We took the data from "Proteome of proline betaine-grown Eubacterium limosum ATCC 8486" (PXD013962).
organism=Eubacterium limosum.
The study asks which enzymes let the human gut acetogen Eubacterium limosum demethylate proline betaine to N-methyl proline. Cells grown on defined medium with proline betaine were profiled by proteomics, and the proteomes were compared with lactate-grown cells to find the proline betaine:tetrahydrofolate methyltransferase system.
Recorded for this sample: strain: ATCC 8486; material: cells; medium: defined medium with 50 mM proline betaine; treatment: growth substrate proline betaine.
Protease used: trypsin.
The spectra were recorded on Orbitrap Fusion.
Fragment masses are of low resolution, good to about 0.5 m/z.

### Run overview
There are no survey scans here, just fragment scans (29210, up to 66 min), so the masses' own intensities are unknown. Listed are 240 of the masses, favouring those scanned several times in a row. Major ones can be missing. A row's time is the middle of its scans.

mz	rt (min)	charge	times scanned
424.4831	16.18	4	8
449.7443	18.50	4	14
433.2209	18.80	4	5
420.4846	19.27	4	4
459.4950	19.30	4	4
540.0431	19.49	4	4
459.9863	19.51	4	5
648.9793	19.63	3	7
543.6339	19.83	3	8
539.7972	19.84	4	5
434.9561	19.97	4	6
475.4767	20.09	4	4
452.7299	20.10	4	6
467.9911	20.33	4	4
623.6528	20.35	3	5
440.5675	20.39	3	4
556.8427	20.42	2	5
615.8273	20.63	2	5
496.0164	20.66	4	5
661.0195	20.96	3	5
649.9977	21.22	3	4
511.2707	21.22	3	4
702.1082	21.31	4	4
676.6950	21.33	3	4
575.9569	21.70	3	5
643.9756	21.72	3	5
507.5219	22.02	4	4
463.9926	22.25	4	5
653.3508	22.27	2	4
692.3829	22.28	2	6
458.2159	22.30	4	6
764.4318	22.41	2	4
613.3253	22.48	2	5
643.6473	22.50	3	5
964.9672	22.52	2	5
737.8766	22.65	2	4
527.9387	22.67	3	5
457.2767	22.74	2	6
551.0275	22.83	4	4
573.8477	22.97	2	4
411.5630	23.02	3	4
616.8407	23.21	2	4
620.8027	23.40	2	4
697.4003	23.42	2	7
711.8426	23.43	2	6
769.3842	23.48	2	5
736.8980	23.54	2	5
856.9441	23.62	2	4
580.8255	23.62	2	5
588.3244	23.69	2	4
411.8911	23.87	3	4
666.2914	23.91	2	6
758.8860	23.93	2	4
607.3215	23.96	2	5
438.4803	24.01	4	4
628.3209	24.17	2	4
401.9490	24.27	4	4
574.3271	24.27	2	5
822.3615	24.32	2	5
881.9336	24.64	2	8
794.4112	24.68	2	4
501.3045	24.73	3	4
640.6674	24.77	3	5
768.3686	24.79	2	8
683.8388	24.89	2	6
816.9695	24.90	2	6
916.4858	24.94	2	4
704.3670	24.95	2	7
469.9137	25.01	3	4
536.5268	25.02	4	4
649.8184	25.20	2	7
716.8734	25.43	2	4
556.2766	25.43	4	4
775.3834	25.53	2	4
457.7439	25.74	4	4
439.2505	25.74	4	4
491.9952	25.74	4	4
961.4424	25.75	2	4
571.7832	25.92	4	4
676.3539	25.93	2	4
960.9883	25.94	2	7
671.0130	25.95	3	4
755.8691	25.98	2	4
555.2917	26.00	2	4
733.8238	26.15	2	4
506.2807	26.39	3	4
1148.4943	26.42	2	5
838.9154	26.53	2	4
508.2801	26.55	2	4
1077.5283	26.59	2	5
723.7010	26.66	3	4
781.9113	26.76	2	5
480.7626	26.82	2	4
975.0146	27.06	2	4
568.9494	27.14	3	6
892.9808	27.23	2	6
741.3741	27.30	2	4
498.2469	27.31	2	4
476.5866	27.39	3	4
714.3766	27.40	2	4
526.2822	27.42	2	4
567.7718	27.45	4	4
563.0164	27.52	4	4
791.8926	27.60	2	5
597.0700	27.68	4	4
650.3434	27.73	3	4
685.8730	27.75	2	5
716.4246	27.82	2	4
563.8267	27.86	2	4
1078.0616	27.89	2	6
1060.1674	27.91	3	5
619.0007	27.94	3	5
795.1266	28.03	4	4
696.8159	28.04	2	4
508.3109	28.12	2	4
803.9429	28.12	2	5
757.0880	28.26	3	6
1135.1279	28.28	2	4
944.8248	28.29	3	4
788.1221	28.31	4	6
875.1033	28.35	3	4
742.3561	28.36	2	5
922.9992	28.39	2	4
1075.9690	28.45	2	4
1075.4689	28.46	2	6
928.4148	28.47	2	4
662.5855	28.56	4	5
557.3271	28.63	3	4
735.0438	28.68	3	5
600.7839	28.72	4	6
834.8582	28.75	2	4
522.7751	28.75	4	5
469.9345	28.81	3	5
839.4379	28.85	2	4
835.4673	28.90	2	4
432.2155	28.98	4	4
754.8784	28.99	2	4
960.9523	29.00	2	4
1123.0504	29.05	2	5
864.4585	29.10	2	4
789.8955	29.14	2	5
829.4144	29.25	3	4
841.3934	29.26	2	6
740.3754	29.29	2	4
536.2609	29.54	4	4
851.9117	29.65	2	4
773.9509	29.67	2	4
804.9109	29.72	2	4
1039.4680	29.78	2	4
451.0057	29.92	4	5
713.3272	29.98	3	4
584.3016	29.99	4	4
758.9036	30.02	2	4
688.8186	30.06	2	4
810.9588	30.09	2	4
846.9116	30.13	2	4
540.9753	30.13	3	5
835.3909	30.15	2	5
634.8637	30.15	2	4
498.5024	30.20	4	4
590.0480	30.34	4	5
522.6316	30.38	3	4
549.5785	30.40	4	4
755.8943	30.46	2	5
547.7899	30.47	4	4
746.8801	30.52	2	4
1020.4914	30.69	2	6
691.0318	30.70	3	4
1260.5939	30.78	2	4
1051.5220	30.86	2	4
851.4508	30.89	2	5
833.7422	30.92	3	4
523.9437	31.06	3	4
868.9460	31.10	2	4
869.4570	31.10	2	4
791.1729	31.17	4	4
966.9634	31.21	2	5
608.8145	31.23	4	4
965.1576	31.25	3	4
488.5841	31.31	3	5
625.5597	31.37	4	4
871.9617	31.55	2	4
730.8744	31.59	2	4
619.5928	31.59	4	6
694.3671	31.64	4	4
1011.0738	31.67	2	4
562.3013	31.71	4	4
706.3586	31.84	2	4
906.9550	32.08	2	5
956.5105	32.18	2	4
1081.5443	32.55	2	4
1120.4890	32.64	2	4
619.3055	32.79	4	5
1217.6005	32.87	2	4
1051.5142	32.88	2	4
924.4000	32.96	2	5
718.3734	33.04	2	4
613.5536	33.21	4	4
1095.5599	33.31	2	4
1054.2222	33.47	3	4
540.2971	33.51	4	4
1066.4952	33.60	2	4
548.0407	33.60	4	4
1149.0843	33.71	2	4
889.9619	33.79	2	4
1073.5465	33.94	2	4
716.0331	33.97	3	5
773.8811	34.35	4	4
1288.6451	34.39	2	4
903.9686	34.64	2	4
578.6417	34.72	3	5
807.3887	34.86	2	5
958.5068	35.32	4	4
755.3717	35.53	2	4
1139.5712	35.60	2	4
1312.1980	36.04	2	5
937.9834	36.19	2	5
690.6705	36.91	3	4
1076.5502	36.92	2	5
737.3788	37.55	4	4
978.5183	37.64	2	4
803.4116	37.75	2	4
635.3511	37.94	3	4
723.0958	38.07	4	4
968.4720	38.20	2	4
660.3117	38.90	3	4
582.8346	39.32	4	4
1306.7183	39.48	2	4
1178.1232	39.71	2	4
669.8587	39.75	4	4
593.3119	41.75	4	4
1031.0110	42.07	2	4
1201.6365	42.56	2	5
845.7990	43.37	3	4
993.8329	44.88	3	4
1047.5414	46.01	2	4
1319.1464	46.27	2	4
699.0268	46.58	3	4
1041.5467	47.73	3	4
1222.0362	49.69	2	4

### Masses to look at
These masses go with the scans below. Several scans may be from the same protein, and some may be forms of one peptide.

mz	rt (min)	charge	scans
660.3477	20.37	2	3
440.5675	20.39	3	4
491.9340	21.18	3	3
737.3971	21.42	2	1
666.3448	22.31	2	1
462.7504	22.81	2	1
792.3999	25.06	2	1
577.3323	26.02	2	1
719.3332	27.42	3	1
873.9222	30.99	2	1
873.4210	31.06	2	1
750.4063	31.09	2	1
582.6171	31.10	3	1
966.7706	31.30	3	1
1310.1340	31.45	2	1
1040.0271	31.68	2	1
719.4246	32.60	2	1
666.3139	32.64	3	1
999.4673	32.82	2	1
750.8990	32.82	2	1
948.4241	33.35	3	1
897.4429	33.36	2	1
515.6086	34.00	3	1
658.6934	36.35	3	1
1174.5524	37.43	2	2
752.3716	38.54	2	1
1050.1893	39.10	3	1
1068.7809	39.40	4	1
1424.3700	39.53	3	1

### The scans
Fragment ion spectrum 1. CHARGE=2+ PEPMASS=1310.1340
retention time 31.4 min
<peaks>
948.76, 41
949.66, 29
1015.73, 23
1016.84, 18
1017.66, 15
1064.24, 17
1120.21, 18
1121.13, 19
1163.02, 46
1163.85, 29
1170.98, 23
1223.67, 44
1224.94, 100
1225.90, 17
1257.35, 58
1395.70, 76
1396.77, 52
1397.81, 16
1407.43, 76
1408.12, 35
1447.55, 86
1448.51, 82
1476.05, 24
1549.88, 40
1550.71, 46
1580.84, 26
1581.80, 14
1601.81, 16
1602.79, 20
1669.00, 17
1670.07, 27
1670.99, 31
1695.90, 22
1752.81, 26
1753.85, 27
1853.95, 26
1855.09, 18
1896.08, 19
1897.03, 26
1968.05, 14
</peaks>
What it could be:
1) AVPADVVITGN(+0.98)GGAPLDQNMYQC(+57.02)VK at M+1, 40%
Source protein: Lactate racemization operon protein LarA (B2M23_08290, A0AAC9QTJ0), if the peptide is right
Fragment ions: b14 = 1223.67, y23(2+) = 1224.94, y11 = 1395.70, y11+i = 1396.77, y14 = 1580.84, y14+i = 1581.80, y15 = 1695.90, y16 = 1752.81, y16+i = 1753.85, y17 = 1853.95, y17+i = 1855.09

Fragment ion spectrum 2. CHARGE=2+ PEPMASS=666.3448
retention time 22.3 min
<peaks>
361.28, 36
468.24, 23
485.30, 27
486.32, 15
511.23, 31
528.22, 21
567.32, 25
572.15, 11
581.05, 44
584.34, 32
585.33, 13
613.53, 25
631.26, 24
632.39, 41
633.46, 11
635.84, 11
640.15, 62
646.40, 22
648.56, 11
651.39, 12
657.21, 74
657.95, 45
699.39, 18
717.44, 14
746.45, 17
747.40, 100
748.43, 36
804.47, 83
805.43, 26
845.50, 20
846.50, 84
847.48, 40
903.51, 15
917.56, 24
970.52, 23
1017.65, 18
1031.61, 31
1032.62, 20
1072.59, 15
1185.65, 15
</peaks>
What it could be:
1) GGEANVSASEGIIK, 99%
Source protein: Threonine synthase (B2M23_13930, A0AAC9W3S3)
Fragment ions: b6-NH3 = 511.23, b6 = 528.22, y6 = 646.40, prec-H2O(2+) = 657.21, y7-H2O = 699.39, y7 = 717.44, y8 = 804.47, y8+i = 805.43, y9 = 903.51, y10 = 1017.65, b12 = 1072.59, b13 = 1185.65

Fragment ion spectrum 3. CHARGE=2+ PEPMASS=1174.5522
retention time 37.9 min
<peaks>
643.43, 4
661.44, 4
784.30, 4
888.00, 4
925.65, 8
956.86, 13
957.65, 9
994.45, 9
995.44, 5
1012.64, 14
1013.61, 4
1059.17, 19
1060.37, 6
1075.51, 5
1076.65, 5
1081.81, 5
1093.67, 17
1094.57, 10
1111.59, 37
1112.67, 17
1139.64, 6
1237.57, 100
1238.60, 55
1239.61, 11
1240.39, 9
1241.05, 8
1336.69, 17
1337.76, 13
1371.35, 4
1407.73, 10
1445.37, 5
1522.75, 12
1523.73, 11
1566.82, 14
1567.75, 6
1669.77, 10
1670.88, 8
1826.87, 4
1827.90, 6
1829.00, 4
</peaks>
What it could be:
1) SVYESIFGEVPEGMDDYAVLK, 90%
Source protein: Threonine synthase (B2M23_13930, A0AAC9W3S3)
Fragment ions: b6-H2O = 661.44, b9-H2O or y9-NH3 = 994.45, b9 = 1012.64, b9+i = 1013.61, y19(2+) = 1081.81, b10-H2O = 1093.67, b10-H2O+i = 1094.57, b10 = 1111.59, b10+i = 1112.67, y11 = 1237.57, y11+i = 1238.60, y12 = 1336.69, y12+i = 1337.76, y14 = 1522.75, y14+i = 1523.73, y15 = 1669.77, y15+i = 1670.88

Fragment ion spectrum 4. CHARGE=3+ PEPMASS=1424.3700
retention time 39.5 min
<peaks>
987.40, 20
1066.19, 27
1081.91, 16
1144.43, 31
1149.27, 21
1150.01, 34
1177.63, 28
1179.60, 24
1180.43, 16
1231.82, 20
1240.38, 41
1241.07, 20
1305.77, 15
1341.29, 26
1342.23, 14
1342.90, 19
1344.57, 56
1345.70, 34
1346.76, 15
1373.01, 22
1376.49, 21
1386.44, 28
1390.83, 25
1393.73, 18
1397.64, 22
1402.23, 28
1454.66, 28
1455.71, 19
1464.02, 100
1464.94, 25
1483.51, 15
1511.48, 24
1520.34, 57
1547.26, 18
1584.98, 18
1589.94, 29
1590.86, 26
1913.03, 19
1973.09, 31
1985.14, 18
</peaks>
What it could be:
1) IPYGNTELTLELPDEQVAGVLNSNIGNLQSDQTEDDIVR at M+1, 60%
Source protein: Lactate racemization operon protein LarA (B2M23_08290, A0AAC9QTJ0), if the peptide is right
Fragment ions: y19(2+) = 1066.19, y21(2+) = 1144.43, y10 = 1177.63, y22(2+) = 1179.60, b11 = 1231.82, y11 = 1305.77, b25(2+) = 1341.29, b12 = 1344.57, b12+i = 1345.70, y27(2+) = 1464.02, b28(2+) = 1483.51, y28-H2O(2+) = 1511.48, y28(2+) = 1520.34, b29(2+) = 1547.26, y29(2+) = 1584.98, y14 = 1589.94, y14+i = 1590.86, b17 = 1913.03

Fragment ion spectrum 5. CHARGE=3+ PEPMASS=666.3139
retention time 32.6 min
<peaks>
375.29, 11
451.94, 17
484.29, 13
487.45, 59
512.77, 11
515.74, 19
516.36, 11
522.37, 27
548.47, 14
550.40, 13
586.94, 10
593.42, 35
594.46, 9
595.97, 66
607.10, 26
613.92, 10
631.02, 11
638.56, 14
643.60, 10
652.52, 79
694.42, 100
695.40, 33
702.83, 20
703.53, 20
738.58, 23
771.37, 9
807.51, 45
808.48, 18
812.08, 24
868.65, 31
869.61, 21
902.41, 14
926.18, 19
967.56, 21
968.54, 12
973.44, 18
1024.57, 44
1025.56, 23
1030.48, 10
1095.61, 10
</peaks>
What it could be:
1) VC(+57.02)RPEEMAGC(+57.02)ITAFLDK, 99%
Source protein: Threonine synthase (B2M23_13930, A0AAC9W3S3)
Fragment ions: y3 = 375.29, b7(2+) = 451.94, y8(2+) = 484.29, b8(2+) = 487.45, y9(2+) = 512.77, b9(2+) = 515.74, y4 = 522.37, y10(2+) = 548.47, b10-H2O(2+) = 586.94, y5 = 593.42, y5+i = 594.46, b10(2+) = 595.97, y11(2+) = 613.92, b11(2+) = 652.52, y6 = 694.42, y6+i = 695.40, b12(2+) = 702.83, b13(2+) = 738.58, b6 = 771.37, y7 = 807.51, y7+i = 808.48, b14(2+) = 812.08, b15(2+) = 868.65, b7 = 902.41, b16(2+) = 926.18, y8 = 967.56, y8+i = 968.54, b8 = 973.44, y9 = 1024.57, y9+i = 1025.56, b9 = 1030.48, y10 = 1095.61

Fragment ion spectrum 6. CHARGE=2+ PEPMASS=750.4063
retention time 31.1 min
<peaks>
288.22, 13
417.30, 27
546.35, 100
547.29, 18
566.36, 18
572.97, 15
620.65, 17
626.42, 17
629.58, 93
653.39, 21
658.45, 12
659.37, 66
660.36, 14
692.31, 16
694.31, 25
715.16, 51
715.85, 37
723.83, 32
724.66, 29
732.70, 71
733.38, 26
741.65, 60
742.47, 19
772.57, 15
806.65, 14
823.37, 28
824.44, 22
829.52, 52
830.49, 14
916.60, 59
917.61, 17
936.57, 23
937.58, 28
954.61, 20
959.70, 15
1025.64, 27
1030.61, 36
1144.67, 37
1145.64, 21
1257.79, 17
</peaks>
What it could be:
1) EILNNSGLIEELR, 99%
Source protein: Threonine synthase (B2M23_13930, A0AAC9W3S3)
Fragment ions: y2 = 288.22, y3 = 417.30, y4 = 546.35, y4+i = 547.29, b5-H2O = 566.36, y10(2+) = 572.97, y11(2+) = 629.58, b6-H2O = 653.39, y5 = 659.37, y5+i = 660.36, prec-H2O(2+) = 741.65, y6 = 772.57, y7 = 829.52, y7+i = 830.49, y8 = 916.60, y8+i = 917.61, b9-H2O = 936.57, b9-NH3 = 937.58, b9 = 954.61, y9 = 1030.61, y10 = 1144.67, y10+i = 1145.64, y11 = 1257.79

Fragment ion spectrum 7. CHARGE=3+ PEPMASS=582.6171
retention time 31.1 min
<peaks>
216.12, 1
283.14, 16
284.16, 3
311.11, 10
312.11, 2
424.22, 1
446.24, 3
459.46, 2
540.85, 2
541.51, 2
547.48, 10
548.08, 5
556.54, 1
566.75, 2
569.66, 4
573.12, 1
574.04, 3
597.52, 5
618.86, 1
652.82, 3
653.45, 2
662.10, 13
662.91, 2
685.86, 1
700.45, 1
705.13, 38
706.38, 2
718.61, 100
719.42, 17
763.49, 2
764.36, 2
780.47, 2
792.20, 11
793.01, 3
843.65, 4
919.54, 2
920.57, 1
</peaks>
What it could be:
1) YFLELYHGPTC(+57.02)AFK, 99%
Source protein: Threonine synthase (B2M23_13930, A0AAC9W3S3)
Fragment ions: a2 = 283.14, b2 = 311.11, y9(2+) = 540.85, y10(2+) = 597.52, y11-H2O(2+) = 652.82, y11(2+) = 662.10, y12(2+) = 718.61, y13(2+) = 792.20

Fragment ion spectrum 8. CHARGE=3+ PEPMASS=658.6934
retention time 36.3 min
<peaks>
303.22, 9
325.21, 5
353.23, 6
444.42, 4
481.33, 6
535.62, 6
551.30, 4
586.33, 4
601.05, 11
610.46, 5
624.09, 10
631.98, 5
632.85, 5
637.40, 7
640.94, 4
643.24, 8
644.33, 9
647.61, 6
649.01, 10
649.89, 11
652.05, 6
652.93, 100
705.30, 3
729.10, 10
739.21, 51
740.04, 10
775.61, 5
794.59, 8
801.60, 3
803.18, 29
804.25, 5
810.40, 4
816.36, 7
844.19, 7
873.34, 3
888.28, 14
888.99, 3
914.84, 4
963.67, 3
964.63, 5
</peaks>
What it could be:
1) QAGLQYIVNVIIDEDKR, 90%
Source protein: Lactate racemization operon protein LarA (B2M23_08290, A0AAC9QTJ0)
Fragment ions: y2 = 303.22, b4-NH3 = 353.23, b5-NH3 = 481.33, y9(2+) = 551.30, y10(2+) = 601.05, b6-H2O = 643.24, b6-NH3 or y5-H2O = 644.33, prec-H2O(3+) = 652.93, y12(2+) = 739.21, y13(2+) = 803.18, b8 = 873.34, y15(2+) or y7 = 888.28

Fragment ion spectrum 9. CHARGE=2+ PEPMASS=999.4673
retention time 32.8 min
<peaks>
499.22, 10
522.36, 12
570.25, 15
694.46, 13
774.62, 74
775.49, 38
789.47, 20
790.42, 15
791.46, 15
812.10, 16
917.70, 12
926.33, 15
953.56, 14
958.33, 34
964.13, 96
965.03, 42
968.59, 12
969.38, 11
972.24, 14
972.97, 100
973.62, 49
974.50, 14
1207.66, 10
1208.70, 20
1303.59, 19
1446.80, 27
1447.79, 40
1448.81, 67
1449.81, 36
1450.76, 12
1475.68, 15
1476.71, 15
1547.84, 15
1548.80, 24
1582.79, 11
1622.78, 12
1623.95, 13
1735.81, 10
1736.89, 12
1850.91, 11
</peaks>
What it could be:
1) VC(+57.02)RPEEMAGC(+57.02)ITAFLDK at M+1, 85%
Source protein: Threonine synthase (B2M23_13930, A0AAC9W3S3)
Fragment ions: y4 = 522.36, y6 = 694.46, y7-H2O = 789.47, y14(2+) = 791.46, b14(2+) = 812.10, b8 = 973.62, b8+i = 974.50, y11-H2O = 1208.70, b11 = 1303.59, b13 = 1475.68, b13+i = 1476.71, b14 = 1622.78, b14+i = 1623.95, b15 = 1735.81, b15+i = 1736.89, b16 = 1850.91

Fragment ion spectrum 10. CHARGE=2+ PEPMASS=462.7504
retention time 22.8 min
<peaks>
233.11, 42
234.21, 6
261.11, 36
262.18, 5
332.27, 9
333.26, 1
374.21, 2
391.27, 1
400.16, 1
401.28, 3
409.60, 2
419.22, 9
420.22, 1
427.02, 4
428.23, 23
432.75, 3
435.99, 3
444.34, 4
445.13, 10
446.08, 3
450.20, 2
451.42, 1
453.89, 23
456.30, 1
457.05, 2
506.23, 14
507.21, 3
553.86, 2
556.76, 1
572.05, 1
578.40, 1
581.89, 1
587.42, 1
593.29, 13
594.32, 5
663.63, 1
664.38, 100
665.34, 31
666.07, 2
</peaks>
What it could be:
1) FIASPYAR, 99%
Source protein: Lactate racemization operon protein LarA (B2M23_08290, A0AAC9QTJ0)
Fragment ions: a2 = 233.11, b2 = 261.11, b3 = 332.27, b4-H2O = 401.28, b4 = 419.22, b4+i = 420.22, prec-H2O(2+) = 453.89, y4 = 506.23, y4+i = 507.21, y5 = 593.29, y5+i = 594.32, y6 = 664.38, y6+i = 665.34

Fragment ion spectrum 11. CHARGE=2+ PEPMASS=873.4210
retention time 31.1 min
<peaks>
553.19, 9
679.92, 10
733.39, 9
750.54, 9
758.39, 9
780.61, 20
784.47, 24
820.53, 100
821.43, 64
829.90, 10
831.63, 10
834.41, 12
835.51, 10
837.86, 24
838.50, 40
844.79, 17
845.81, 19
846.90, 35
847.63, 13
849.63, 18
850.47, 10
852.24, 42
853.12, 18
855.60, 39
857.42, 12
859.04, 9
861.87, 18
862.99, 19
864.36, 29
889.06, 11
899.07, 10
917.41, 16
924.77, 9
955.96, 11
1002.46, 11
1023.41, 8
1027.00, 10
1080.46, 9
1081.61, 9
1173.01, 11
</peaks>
What it could be:
1) YFLELYHGPTC(+57.02)AFK, 90%
Source protein: Threonine synthase (B2M23_13930, A0AAC9W3S3)
Fragment ions: y7 = 780.61

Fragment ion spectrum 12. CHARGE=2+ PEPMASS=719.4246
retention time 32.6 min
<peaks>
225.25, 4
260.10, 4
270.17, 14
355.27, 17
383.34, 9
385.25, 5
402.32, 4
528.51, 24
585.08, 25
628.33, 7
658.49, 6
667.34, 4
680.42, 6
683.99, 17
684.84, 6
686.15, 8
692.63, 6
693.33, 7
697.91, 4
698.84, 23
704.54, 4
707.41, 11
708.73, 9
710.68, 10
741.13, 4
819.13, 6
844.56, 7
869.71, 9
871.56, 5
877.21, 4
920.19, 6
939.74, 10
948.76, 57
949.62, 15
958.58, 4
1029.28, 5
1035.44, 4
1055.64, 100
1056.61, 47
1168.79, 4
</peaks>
What it could be:
1) IGVLPSGADLIINR, 90%
Source protein: Lactate racemization operon protein LarA (B2M23_08290, A0AAC9QTJ0)
Fragment ions: b3 = 270.17, a4 = 355.27, b4 = 383.34, y3-NH3 = 385.25, y3 = 402.32, y10(2+) = 528.51, y11(2+) = 585.08, y5 = 628.33, a8 = 667.34, prec-H2O(2+) = 710.68, y8 = 871.56, y9 = 958.58, y10 = 1055.64, y10+i = 1056.61, y11 = 1168.79

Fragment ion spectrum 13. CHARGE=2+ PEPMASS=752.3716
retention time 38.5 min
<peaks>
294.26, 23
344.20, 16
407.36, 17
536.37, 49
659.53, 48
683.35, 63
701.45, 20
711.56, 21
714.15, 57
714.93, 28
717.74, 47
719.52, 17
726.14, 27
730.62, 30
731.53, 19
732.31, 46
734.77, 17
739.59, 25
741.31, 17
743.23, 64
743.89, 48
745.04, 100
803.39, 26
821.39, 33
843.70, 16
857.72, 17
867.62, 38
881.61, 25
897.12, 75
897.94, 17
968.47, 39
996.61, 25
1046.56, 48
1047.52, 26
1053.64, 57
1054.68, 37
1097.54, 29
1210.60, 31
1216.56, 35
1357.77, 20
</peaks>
What it could be:
1) DATYGELAFEIFK, 99%
Source protein: Threonine synthase (B2M23_13930, A0AAC9W3S3)
Fragment ions: y2 = 294.26, y3 = 407.36, y4 = 536.37, y11(2+) = 659.53, y5 = 683.35, b7-H2O = 732.31, prec-H2O(2+) = 743.23, b8-H2O = 803.39, b8 = 821.39, y7 = 867.62, b9 = 968.47, y8 = 996.61, y9 = 1053.64, y9+i = 1054.68, b10 = 1097.54, b11 = 1210.60, y10 = 1216.56, b12 = 1357.77

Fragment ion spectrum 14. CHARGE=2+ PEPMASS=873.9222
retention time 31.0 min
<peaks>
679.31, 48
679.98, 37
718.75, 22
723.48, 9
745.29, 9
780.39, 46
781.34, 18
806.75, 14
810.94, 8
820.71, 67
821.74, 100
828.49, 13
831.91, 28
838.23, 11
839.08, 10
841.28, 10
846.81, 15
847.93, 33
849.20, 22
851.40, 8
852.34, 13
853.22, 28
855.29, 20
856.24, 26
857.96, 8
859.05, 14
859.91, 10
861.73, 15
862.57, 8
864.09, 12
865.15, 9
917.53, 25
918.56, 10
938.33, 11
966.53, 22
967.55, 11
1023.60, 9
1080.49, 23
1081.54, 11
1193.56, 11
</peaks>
What it could be:
1) YFLELYHGPTC(+57.02)AFK at M+1, 90%
Source protein: Threonine synthase (B2M23_13930, A0AAC9W3S3)
Fragment ions: y6 = 723.48, y7 = 780.39, y7+i = 781.34, y8 = 917.53, y8+i = 918.56, b7 = 966.53, b7+i = 967.55, b8 = 1023.60, y9 = 1080.49, y9+i = 1081.54, y10 = 1193.56

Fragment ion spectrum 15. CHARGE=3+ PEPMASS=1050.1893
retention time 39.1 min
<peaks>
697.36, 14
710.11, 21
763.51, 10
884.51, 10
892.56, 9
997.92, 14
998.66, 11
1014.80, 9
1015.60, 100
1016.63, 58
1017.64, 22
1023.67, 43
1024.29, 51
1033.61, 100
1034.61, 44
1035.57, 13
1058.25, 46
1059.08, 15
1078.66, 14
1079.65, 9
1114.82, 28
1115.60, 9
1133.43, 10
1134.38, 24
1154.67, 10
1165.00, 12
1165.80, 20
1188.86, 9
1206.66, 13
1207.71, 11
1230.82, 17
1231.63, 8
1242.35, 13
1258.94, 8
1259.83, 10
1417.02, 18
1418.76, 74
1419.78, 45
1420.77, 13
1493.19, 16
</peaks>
What it could be:
1) ALFENIMTIPQNQTQPDQWEYQILAR at M+1, 85%
Source protein: Lactate racemization operon protein LarA (B2M23_08290, A0AAC9QTJ0)
Fragment ions: y11(2+) = 710.11, y6 = 763.51, y7 = 892.56, b9-H2O = 1015.60, b9-H2O+i = 1016.63, b9 = 1033.61, b9+i = 1034.61, y17(2+) = 1058.25, y8 = 1078.66, y8+i = 1079.65, y18(2+) = 1114.82, y19(2+) = 1165.00, y9 = 1206.66, y9+i = 1207.71, y20(2+) = 1230.82, y11 = 1418.76, y11+i = 1419.78

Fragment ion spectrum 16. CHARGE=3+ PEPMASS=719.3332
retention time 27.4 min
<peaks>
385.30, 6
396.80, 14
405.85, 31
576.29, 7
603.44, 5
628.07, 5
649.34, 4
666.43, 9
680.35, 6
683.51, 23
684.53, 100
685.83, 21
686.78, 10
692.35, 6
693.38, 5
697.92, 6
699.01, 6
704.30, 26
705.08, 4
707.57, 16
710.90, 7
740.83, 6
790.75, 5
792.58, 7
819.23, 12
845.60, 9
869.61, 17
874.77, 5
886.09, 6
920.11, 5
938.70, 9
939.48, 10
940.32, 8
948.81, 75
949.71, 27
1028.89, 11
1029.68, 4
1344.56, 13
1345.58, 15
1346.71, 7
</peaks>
What it could be:
1) MFEYNHYLMDPHTAVASK at M+2, 50%
Source protein: Threonine synthase (B2M23_13930, A0AAC9W3S3), if the peptide is right
Fragment ions: y8(2+) = 405.85, y6 = 576.29, y16(2+) = 938.70, b10 = 1344.56

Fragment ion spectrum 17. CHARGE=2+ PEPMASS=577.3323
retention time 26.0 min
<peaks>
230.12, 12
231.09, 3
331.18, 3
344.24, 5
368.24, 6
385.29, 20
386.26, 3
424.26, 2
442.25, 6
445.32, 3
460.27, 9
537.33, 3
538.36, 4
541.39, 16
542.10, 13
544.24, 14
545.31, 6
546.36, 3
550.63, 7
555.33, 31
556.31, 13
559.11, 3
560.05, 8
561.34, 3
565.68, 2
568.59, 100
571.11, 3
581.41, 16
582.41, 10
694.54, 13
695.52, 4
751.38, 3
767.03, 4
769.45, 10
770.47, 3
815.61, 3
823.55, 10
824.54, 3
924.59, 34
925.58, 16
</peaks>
What it could be:
1) TQTEIPVPLR, 99%
Source protein: Threonine synthase (B2M23_13930, A0AAC9W3S3)
Fragment ions: b2 = 230.12, b3 = 331.18, y3-NH3 = 368.24, y3 = 385.29, y3+i = 386.26, b4-H2O = 442.25, b4 = 460.27, b5-H2O = 555.33, prec-H2O(2+) = 568.59, y5 = 581.41, y6 = 694.54, y6+i = 695.52, b7-H2O = 751.38, b7 = 769.45, b7+i = 770.47, y7 = 823.55, y7+i = 824.54, y8 = 924.59, y8+i = 925.58

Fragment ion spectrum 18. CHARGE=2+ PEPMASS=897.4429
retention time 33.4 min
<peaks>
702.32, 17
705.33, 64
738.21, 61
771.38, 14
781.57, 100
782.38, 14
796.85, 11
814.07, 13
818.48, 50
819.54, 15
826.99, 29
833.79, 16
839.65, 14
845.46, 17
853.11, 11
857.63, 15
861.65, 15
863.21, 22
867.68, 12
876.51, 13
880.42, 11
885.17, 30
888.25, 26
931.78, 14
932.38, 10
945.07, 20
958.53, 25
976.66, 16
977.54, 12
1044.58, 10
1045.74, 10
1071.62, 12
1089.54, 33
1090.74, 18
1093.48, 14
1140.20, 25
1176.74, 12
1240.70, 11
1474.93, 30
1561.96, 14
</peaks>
What it could be:
1) TMSPSMDILISSNLER, 90%
Source protein: Threonine synthase (B2M23_13930, A0AAC9W3S3)
Fragment ions: y6 = 705.33, y13(2+) = 738.21, y14(2+) = 781.57, y7 = 818.48, y7+i = 819.54, b8-H2O = 845.46, b8 = 863.21, y8 = 931.78, b9-H2O = 958.53, b9 = 976.66, b9+i = 977.54, y9 = 1044.58, b10-H2O = 1071.62, b10 = 1089.54, b11 = 1176.74, y13 = 1474.93, y14 = 1561.96

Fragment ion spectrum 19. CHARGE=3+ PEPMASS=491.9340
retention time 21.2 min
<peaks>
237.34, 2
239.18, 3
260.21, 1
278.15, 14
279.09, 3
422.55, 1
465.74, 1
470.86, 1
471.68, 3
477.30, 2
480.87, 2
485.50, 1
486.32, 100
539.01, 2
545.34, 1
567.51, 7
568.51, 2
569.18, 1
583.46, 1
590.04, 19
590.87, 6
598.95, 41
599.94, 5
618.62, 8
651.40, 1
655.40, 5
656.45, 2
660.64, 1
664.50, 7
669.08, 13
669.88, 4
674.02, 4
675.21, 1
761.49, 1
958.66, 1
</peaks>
What it could be:
1) HTVLYVTRPEMK, 99%
Source protein: Lactate racemization operon protein LarA (B2M23_08290, A0AAC9QTJ0)
Fragment ions: b2 = 239.18, y2 = 278.15, b10-H2O(2+) = 590.04, b10(2+) = 598.95, y10(2+) = 618.62, b11-H2O(2+) = 655.40, b11(2+) = 664.50, y11(2+) = 669.08, y6 = 761.49

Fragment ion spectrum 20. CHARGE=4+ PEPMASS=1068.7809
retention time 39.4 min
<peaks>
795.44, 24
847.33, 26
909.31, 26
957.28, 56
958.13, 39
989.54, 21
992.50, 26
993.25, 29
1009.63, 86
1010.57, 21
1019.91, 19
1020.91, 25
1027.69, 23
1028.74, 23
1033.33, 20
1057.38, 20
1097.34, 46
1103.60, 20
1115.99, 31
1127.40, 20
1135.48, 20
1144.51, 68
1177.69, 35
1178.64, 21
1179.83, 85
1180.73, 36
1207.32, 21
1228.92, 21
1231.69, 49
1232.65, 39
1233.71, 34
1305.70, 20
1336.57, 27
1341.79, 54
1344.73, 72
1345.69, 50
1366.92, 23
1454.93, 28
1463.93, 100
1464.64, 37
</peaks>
What it could be:
1) IPYGNTELTLELPDEQVAGVLNSNIGNLQSDQTEDDIVR at M+2, 65%
2) IPYGNTELTLELPDEQVAGVLNSN(+0.98)IGNLQSDQTEDDIVR at M+1, 10%
3) IPYGNTELTLELPDEQVAGVLN(+0.98)SNIGNLQSDQTEDDIVR at M+1, 10%
Source protein: Lactate racemization operon protein LarA (B2M23_08290, A0AAC9QTJ0)
Fragment ions (top candidate): y14(2+) = 795.44, y7 = 847.33, y16(2+) = 909.31, b9 = 989.54, y18(2+) = 1009.63, b19(2+) = 1020.91, y20(2+) = 1115.99, b21(2+) = 1127.40, y21(2+) = 1144.51, y10 = 1177.69, y10+i = 1178.64, y22(2+) = 1179.83, b11 = 1231.69, b11+i = 1232.65, y11 = 1305.70, b12 = 1344.73, b12+i = 1345.69, y27-H2O(2+) = 1454.93, y27(2+) = 1463.93

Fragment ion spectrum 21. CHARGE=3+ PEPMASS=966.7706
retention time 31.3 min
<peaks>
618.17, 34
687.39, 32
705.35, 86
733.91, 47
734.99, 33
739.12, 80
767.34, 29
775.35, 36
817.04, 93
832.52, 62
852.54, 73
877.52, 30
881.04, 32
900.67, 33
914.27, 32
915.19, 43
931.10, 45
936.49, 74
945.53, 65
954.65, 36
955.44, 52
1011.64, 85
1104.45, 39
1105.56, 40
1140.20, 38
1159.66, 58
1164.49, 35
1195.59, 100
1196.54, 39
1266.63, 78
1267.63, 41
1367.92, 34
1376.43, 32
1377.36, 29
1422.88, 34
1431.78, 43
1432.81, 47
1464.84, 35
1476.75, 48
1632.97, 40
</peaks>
What it could be:
1) QMLTQDGDNTC(+57.02)VIGVAGNFDDTQN(+0.98)GVK, 50%
Source protein: Threonine synthase (B2M23_13930, A0AAC9W3S3), if the peptide is right
Fragment ions: b13(2+) = 739.12, b14(2+) = 767.34, b15(2+) = 817.04, b16(2+) = 852.54, y8 = 877.52, b17(2+) = 881.04, b19(2+) = 1011.64, b10 = 1104.45, y11 = 1195.59, y11+i = 1196.54, y12 = 1266.63, y12+i = 1267.63, b13 = 1476.75

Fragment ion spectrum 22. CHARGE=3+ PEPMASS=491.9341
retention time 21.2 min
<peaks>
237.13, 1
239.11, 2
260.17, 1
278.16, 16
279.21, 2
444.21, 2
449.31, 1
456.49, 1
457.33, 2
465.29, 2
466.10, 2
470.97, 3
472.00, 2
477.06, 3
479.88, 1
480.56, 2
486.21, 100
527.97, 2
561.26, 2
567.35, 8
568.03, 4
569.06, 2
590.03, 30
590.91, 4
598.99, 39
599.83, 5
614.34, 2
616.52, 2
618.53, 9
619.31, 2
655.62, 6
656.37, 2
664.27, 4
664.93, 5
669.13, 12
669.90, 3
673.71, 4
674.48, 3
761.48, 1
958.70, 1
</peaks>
Same precursor as scan 19 and at about the same time. Recurring here: scan 19's b2, b10(2+), b11(2+), y2, y10(2+) and y11(2+).
What it could be:
1) HTVLYVTRPEMK, 99%
Source protein: Lactate racemization operon protein LarA (B2M23_08290, A0AAC9QTJ0)
Fragment ions: b2 = 239.11, y2 = 278.16, b10-H2O(2+) = 590.03, b10(2+) = 598.99, y10(2+) = 618.53, b11(2+) = 664.27, y11(2+) = 669.13

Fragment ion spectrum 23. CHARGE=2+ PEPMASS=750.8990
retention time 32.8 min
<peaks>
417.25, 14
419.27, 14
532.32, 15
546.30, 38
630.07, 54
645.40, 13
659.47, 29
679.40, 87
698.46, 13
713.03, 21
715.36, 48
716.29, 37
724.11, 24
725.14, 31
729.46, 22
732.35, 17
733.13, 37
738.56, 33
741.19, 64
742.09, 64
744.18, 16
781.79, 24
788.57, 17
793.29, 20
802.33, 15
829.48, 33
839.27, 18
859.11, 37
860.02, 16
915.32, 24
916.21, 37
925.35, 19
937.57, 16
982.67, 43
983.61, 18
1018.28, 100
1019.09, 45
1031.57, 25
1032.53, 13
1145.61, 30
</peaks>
Relative to scan 6, this peptide measures about 0.99 Da heavier. The peaks in common include that scan's y3, y4, y5, y7 and y11(2+).
What it could be:
1) EILNN(+0.98)SGLIEELR, 90%
2) EILN(+0.98)NSGLIEELR, 5%
Source protein: Threonine synthase (B2M23_13930, A0AAC9W3S3)
Fragment ions (top candidate): y3 = 417.25, y4 = 546.30, y11(2+) = 630.07, y5 = 659.47, b7 = 729.46, y7 = 829.48, b9-H2O = 937.57, y9 = 1031.57, y9+i = 1032.53, y10 = 1145.61

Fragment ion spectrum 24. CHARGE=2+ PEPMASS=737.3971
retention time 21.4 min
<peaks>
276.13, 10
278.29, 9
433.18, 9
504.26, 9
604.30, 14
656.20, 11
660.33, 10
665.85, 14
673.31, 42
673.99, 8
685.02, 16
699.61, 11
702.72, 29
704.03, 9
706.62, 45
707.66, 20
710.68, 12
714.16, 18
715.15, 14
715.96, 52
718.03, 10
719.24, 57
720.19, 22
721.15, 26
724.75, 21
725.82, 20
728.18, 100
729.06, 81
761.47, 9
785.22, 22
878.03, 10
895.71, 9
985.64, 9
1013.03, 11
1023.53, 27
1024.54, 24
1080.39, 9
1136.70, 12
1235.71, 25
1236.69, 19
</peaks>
What it could be:
1) HTVLYVTRPEMK, 99%
Source protein: Lactate racemization operon protein LarA (B2M23_08290, A0AAC9QTJ0)
Fragment ions: y2 = 278.29, b4-H2O = 433.18, y4 = 504.26, y5 = 660.33, prec-H2O(2+) = 728.18, y6 = 761.47, y8 = 1023.53, y9 = 1136.70, y10 = 1235.71, y10+i = 1236.69

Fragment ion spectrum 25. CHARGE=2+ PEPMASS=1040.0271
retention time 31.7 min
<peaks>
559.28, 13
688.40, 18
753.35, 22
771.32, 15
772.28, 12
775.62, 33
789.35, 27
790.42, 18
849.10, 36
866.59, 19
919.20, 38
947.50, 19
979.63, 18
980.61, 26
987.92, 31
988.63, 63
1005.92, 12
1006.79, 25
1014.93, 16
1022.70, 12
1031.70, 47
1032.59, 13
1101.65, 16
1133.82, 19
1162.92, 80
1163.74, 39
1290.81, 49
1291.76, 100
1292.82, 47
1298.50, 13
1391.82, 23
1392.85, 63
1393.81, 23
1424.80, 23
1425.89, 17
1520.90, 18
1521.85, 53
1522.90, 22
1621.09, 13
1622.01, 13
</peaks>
What it could be:
1) ADTGDVETPTIILSTASPYK, 90%
Source protein: Threonine synthase (B2M23_13930, A0AAC9W3S3)
Fragment ions: b6 = 559.28, b7 = 688.40, y7 = 753.35, b8-H2O = 771.32, b8 = 789.35, b8+i = 790.42, y8 = 866.59, y9 = 979.63, y12 = 1290.81, y13 = 1391.82, y14 = 1520.90

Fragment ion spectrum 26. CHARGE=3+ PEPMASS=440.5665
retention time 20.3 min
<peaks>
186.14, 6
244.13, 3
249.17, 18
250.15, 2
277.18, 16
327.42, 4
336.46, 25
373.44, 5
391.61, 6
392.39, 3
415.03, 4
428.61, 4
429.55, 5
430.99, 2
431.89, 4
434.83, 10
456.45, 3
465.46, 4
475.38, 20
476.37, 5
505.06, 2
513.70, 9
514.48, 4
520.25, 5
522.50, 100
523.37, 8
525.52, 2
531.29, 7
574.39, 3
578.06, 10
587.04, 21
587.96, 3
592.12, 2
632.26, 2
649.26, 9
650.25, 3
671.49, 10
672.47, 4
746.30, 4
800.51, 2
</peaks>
What it could be:
1) FENEEPVSLKK, 99%
Source protein: Threonine synthase (B2M23_13930, A0AAC9W3S3)
Fragment ions: a2 = 249.17, b2 = 277.18, y6(2+) = 336.46, prec-H2O(3+) = 434.83, y8(2+) = 465.46, y4 = 475.38, y4+i = 476.37, b4 = 520.25, y9(2+) = 522.50, y5 = 574.39, y10(2+) = 587.04, b5-NH3 = 632.26, b5 = 649.26, b5+i = 650.25, y6 = 671.49, y6+i = 672.47, b6 = 746.30, y7 = 800.51

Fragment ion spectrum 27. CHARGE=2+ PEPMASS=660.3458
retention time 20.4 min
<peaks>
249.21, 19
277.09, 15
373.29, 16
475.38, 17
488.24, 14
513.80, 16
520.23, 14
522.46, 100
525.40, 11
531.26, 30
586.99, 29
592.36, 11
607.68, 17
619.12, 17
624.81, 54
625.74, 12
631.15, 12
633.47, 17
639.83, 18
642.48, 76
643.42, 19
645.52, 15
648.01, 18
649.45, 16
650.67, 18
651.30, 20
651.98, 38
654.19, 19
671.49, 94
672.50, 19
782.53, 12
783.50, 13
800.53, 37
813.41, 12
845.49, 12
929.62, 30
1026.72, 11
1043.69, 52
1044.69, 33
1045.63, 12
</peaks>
The same neutral mass as scan 26, in a different charge state and at about the same time. The peaks in common include that scan's b2, b4, b5, y4, y6, y7, y9(2+) and y10(2+).
What it could be:
1) FENEEPVSLKK, 99%
Source protein: Threonine synthase (B2M23_13930, A0AAC9W3S3)
Fragment ions: a2 = 249.21, b2 = 277.09, b3-H2O = 373.29, y4 = 475.38, b4 = 520.23, y9(2+) = 522.46, y10(2+) = 586.99, b5 = 649.45, prec-H2O(2+) = 651.30, y6 = 671.49, y6+i = 672.50, y7-H2O = 782.53, y7-NH3 = 783.50, y7 = 800.53, b7 = 845.49, y8 = 929.62, y9 = 1043.69, y9+i = 1044.69

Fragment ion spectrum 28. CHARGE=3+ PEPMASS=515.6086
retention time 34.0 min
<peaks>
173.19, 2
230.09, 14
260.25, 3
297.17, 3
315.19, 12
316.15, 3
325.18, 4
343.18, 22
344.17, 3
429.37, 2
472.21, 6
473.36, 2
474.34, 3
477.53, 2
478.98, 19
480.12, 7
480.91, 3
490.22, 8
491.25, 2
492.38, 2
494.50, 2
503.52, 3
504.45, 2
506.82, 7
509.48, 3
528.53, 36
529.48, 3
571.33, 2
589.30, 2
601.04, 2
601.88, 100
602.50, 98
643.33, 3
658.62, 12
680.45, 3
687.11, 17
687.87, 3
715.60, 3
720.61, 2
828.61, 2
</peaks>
What it could be:
1) DGGLFVPSFIHDIK, 99%
Source protein: Threonine synthase (B2M23_13930, A0AAC9W3S3)
Fragment ions: b2 = 173.19, b3 = 230.09, y2 = 260.25, a4 = 315.19, b4-H2O = 325.18, b4 = 343.18, b5-H2O = 472.21, b5-H2O+i = 473.36, y8(2+) = 478.98, b5 = 490.22, b5+i = 491.25, y9(2+) = 528.53, b6 = 589.30, y10(2+) = 601.88, b12(2+) = 643.33, y11(2+) = 658.62, y12(2+) = 687.11, y13(2+) = 715.60

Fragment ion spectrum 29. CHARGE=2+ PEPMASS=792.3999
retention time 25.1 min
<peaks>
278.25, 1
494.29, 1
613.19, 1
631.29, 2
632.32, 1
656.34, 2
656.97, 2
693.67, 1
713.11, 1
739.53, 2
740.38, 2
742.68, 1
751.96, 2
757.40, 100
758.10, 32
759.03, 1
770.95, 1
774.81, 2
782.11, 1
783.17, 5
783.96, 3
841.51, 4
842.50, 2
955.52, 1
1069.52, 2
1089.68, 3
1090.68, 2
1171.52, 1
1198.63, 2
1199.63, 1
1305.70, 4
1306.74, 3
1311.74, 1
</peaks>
What it could be:
1) TGILENNPIHTDMK at M+1, 90%
Source protein: Lactate racemization operon protein LarA (B2M23_08290, A0AAC9QTJ0)
Fragment ions: y2 = 278.25, y4 = 494.29, y5 = 631.29, y11(2+) = 656.34, prec-H2O(2+) = 783.17, y7 = 841.51, y7+i = 842.50, b10 = 1089.68, b10+i = 1090.68, b12 = 1305.70, b12+i = 1306.74

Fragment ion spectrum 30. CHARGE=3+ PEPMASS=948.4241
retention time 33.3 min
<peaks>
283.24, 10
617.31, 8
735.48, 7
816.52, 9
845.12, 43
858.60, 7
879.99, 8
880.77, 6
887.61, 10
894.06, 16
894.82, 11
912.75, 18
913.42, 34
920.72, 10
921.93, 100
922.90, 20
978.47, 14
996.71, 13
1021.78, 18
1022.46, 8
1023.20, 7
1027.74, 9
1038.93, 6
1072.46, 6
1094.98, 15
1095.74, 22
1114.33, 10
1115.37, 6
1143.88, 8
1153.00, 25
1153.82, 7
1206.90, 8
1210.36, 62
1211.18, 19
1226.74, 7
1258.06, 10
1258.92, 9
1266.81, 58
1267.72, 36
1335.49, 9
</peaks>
What it could be:
1) YFLDDFSDEQ(+0.98)IKDC(+57.02)IHNAYYTGK, 55%
2) YFLDDFSDEQIKDC(+57.02)IHN(+0.98)AYYTGK, 10%
3) YFLDDFSDEQIKDC(+57.02)IHNAYYTGK at M+1, 5%
Source protein: Threonine synthase (B2M23_13930, A0AAC9W3S3), if the peptide is right
Fragment ions (top candidate): a2 = 283.24, y12(2+) = 735.48, y7 = 816.52, y21(3+) = 845.12, y15(2+) = 920.72, y16(2+) = 978.47, y17(2+) = 1021.78, y18(2+) = 1095.74, b9-H2O = 1114.33, b9-H2O+i = 1115.37, y19-H2O(2+) = 1143.88, y19(2+) = 1153.00, y20(2+) = 1210.36, y10 = 1226.74, y21-H2O(2+) = 1258.06, y21(2+) = 1266.81

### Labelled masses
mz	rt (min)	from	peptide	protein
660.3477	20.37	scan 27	FENEEPVSLKK	Threonine synthase (A0AAC9W3S3)
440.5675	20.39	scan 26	FENEEPVSLKK	Threonine synthase (A0AAC9W3S3)
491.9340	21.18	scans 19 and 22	HTVLYVTRPEMK	Lactate racemization operon protein LarA (A0AAC9QTJ0)
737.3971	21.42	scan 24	HTVLYVTRPEMK	Lactate racemization operon protein LarA (A0AAC9QTJ0)
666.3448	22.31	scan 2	GGEANVSASEGIIK	Threonine synthase (A0AAC9W3S3)
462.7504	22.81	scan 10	FIASPYAR	Lactate racemization operon protein LarA (A0AAC9QTJ0)
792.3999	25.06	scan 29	TGILENNPIHTDMK at M+1	Lactate racemization operon protein LarA (A0AAC9QTJ0)
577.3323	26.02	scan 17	TQTEIPVPLR	Threonine synthase (A0AAC9W3S3)
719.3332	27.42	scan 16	MFEYNHYLMDPHTAVASK at M+2 (uncertain)	Threonine synthase (A0AAC9W3S3), if the peptide is right
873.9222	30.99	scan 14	YFLELYHGPTC(+57.02)AFK at M+1	Threonine synthase (A0AAC9W3S3)
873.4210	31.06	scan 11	YFLELYHGPTC(+57.02)AFK	Threonine synthase (A0AAC9W3S3)
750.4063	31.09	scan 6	EILNNSGLIEELR	Threonine synthase (A0AAC9W3S3)
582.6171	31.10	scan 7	YFLELYHGPTC(+57.02)AFK	Threonine synthase (A0AAC9W3S3)
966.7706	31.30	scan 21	QMLTQDGDNTC(+57.02)VIGVAGNFDDTQN(+0.98)GVK (uncertain)	Threonine synthase (A0AAC9W3S3), if the peptide is right
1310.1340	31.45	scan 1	AVPADVVITGN(+0.98)GGAPLDQNMYQC(+57.02)VK at M+1 (only a guess)	Lactate racemization operon protein LarA (A0AAC9QTJ0), if the peptide is right
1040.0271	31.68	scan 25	ADTGDVETPTIILSTASPYK	Threonine synthase (A0AAC9W3S3)
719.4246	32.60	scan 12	IGVLPSGADLIINR	Lactate racemization operon protein LarA (A0AAC9QTJ0)
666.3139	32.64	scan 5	VC(+57.02)RPEEMAGC(+57.02)ITAFLDK	Threonine synthase (A0AAC9W3S3)
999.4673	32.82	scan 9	VC(+57.02)RPEEMAGC(+57.02)ITAFLDK at M+1	Threonine synthase (A0AAC9W3S3)
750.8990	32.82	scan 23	EILNN(+0.98)SGLIEELR (site uncertain)	Threonine synthase (A0AAC9W3S3)
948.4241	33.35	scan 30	YFLDDFSDEQ(+0.98)IKDC(+57.02)IHNAYYTGK (uncertain)	Threonine synthase (A0AAC9W3S3), if the peptide is right
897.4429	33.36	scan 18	TMSPSMDILISSNLER	Threonine synthase (A0AAC9W3S3)
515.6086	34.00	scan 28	DGGLFVPSFIHDIK	Threonine synthase (A0AAC9W3S3)
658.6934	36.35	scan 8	QAGLQYIVNVIIDEDKR	Lactate racemization operon protein LarA (A0AAC9QTJ0)
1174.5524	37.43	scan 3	SVYESIFGEVPEGMDDYAVLK	Threonine synthase (A0AAC9W3S3)
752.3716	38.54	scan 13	DATYGELAFEIFK	Threonine synthase (A0AAC9W3S3)
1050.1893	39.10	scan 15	ALFENIMTIPQNQTQPDQWEYQILAR at M+1	Lactate racemization operon protein LarA (A0AAC9QTJ0)
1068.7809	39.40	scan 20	IPYGNTELTLELPDEQVAGVLNSNIGNLQSDQTEDDIVR at M+2 (uncertain)	Lactate racemization operon protein LarA (A0AAC9QTJ0)
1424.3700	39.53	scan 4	IPYGNTELTLELPDEQVAGVLNSNIGNLQSDQTEDDIVR at M+1 (uncertain)	Lactate racemization operon protein LarA (A0AAC9QTJ0), if the peptide is right

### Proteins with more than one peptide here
- Scans 2, 3, 5, 6, 7, 9, 11, 13, 14, 17, 18, 23, 25, 26, 27 and 28: 11 peptides of Threonine synthase (B2M23_13930, A0AAC9W3S3). These scans cover residues 10-23, 28-41, 49-61, 85-95, 100-113, 206-218, 317-332, 414-433, 437-457, 463-472 and 484-500 of its 500 residues. Scans 16, 21 and 30 may belong here too.
- Scans 8, 10, 12, 15, 19, 20, 22, 24 and 29: 7 peptides of Lactate racemization operon protein LarA (B2M23_08290, A0AAC9QTJ0). These scans cover residues 5-43, 143-156, 203-224, 229-245, 339-364 and 369-380 of its 424 residues. Scans 1 and 4 may belong here too.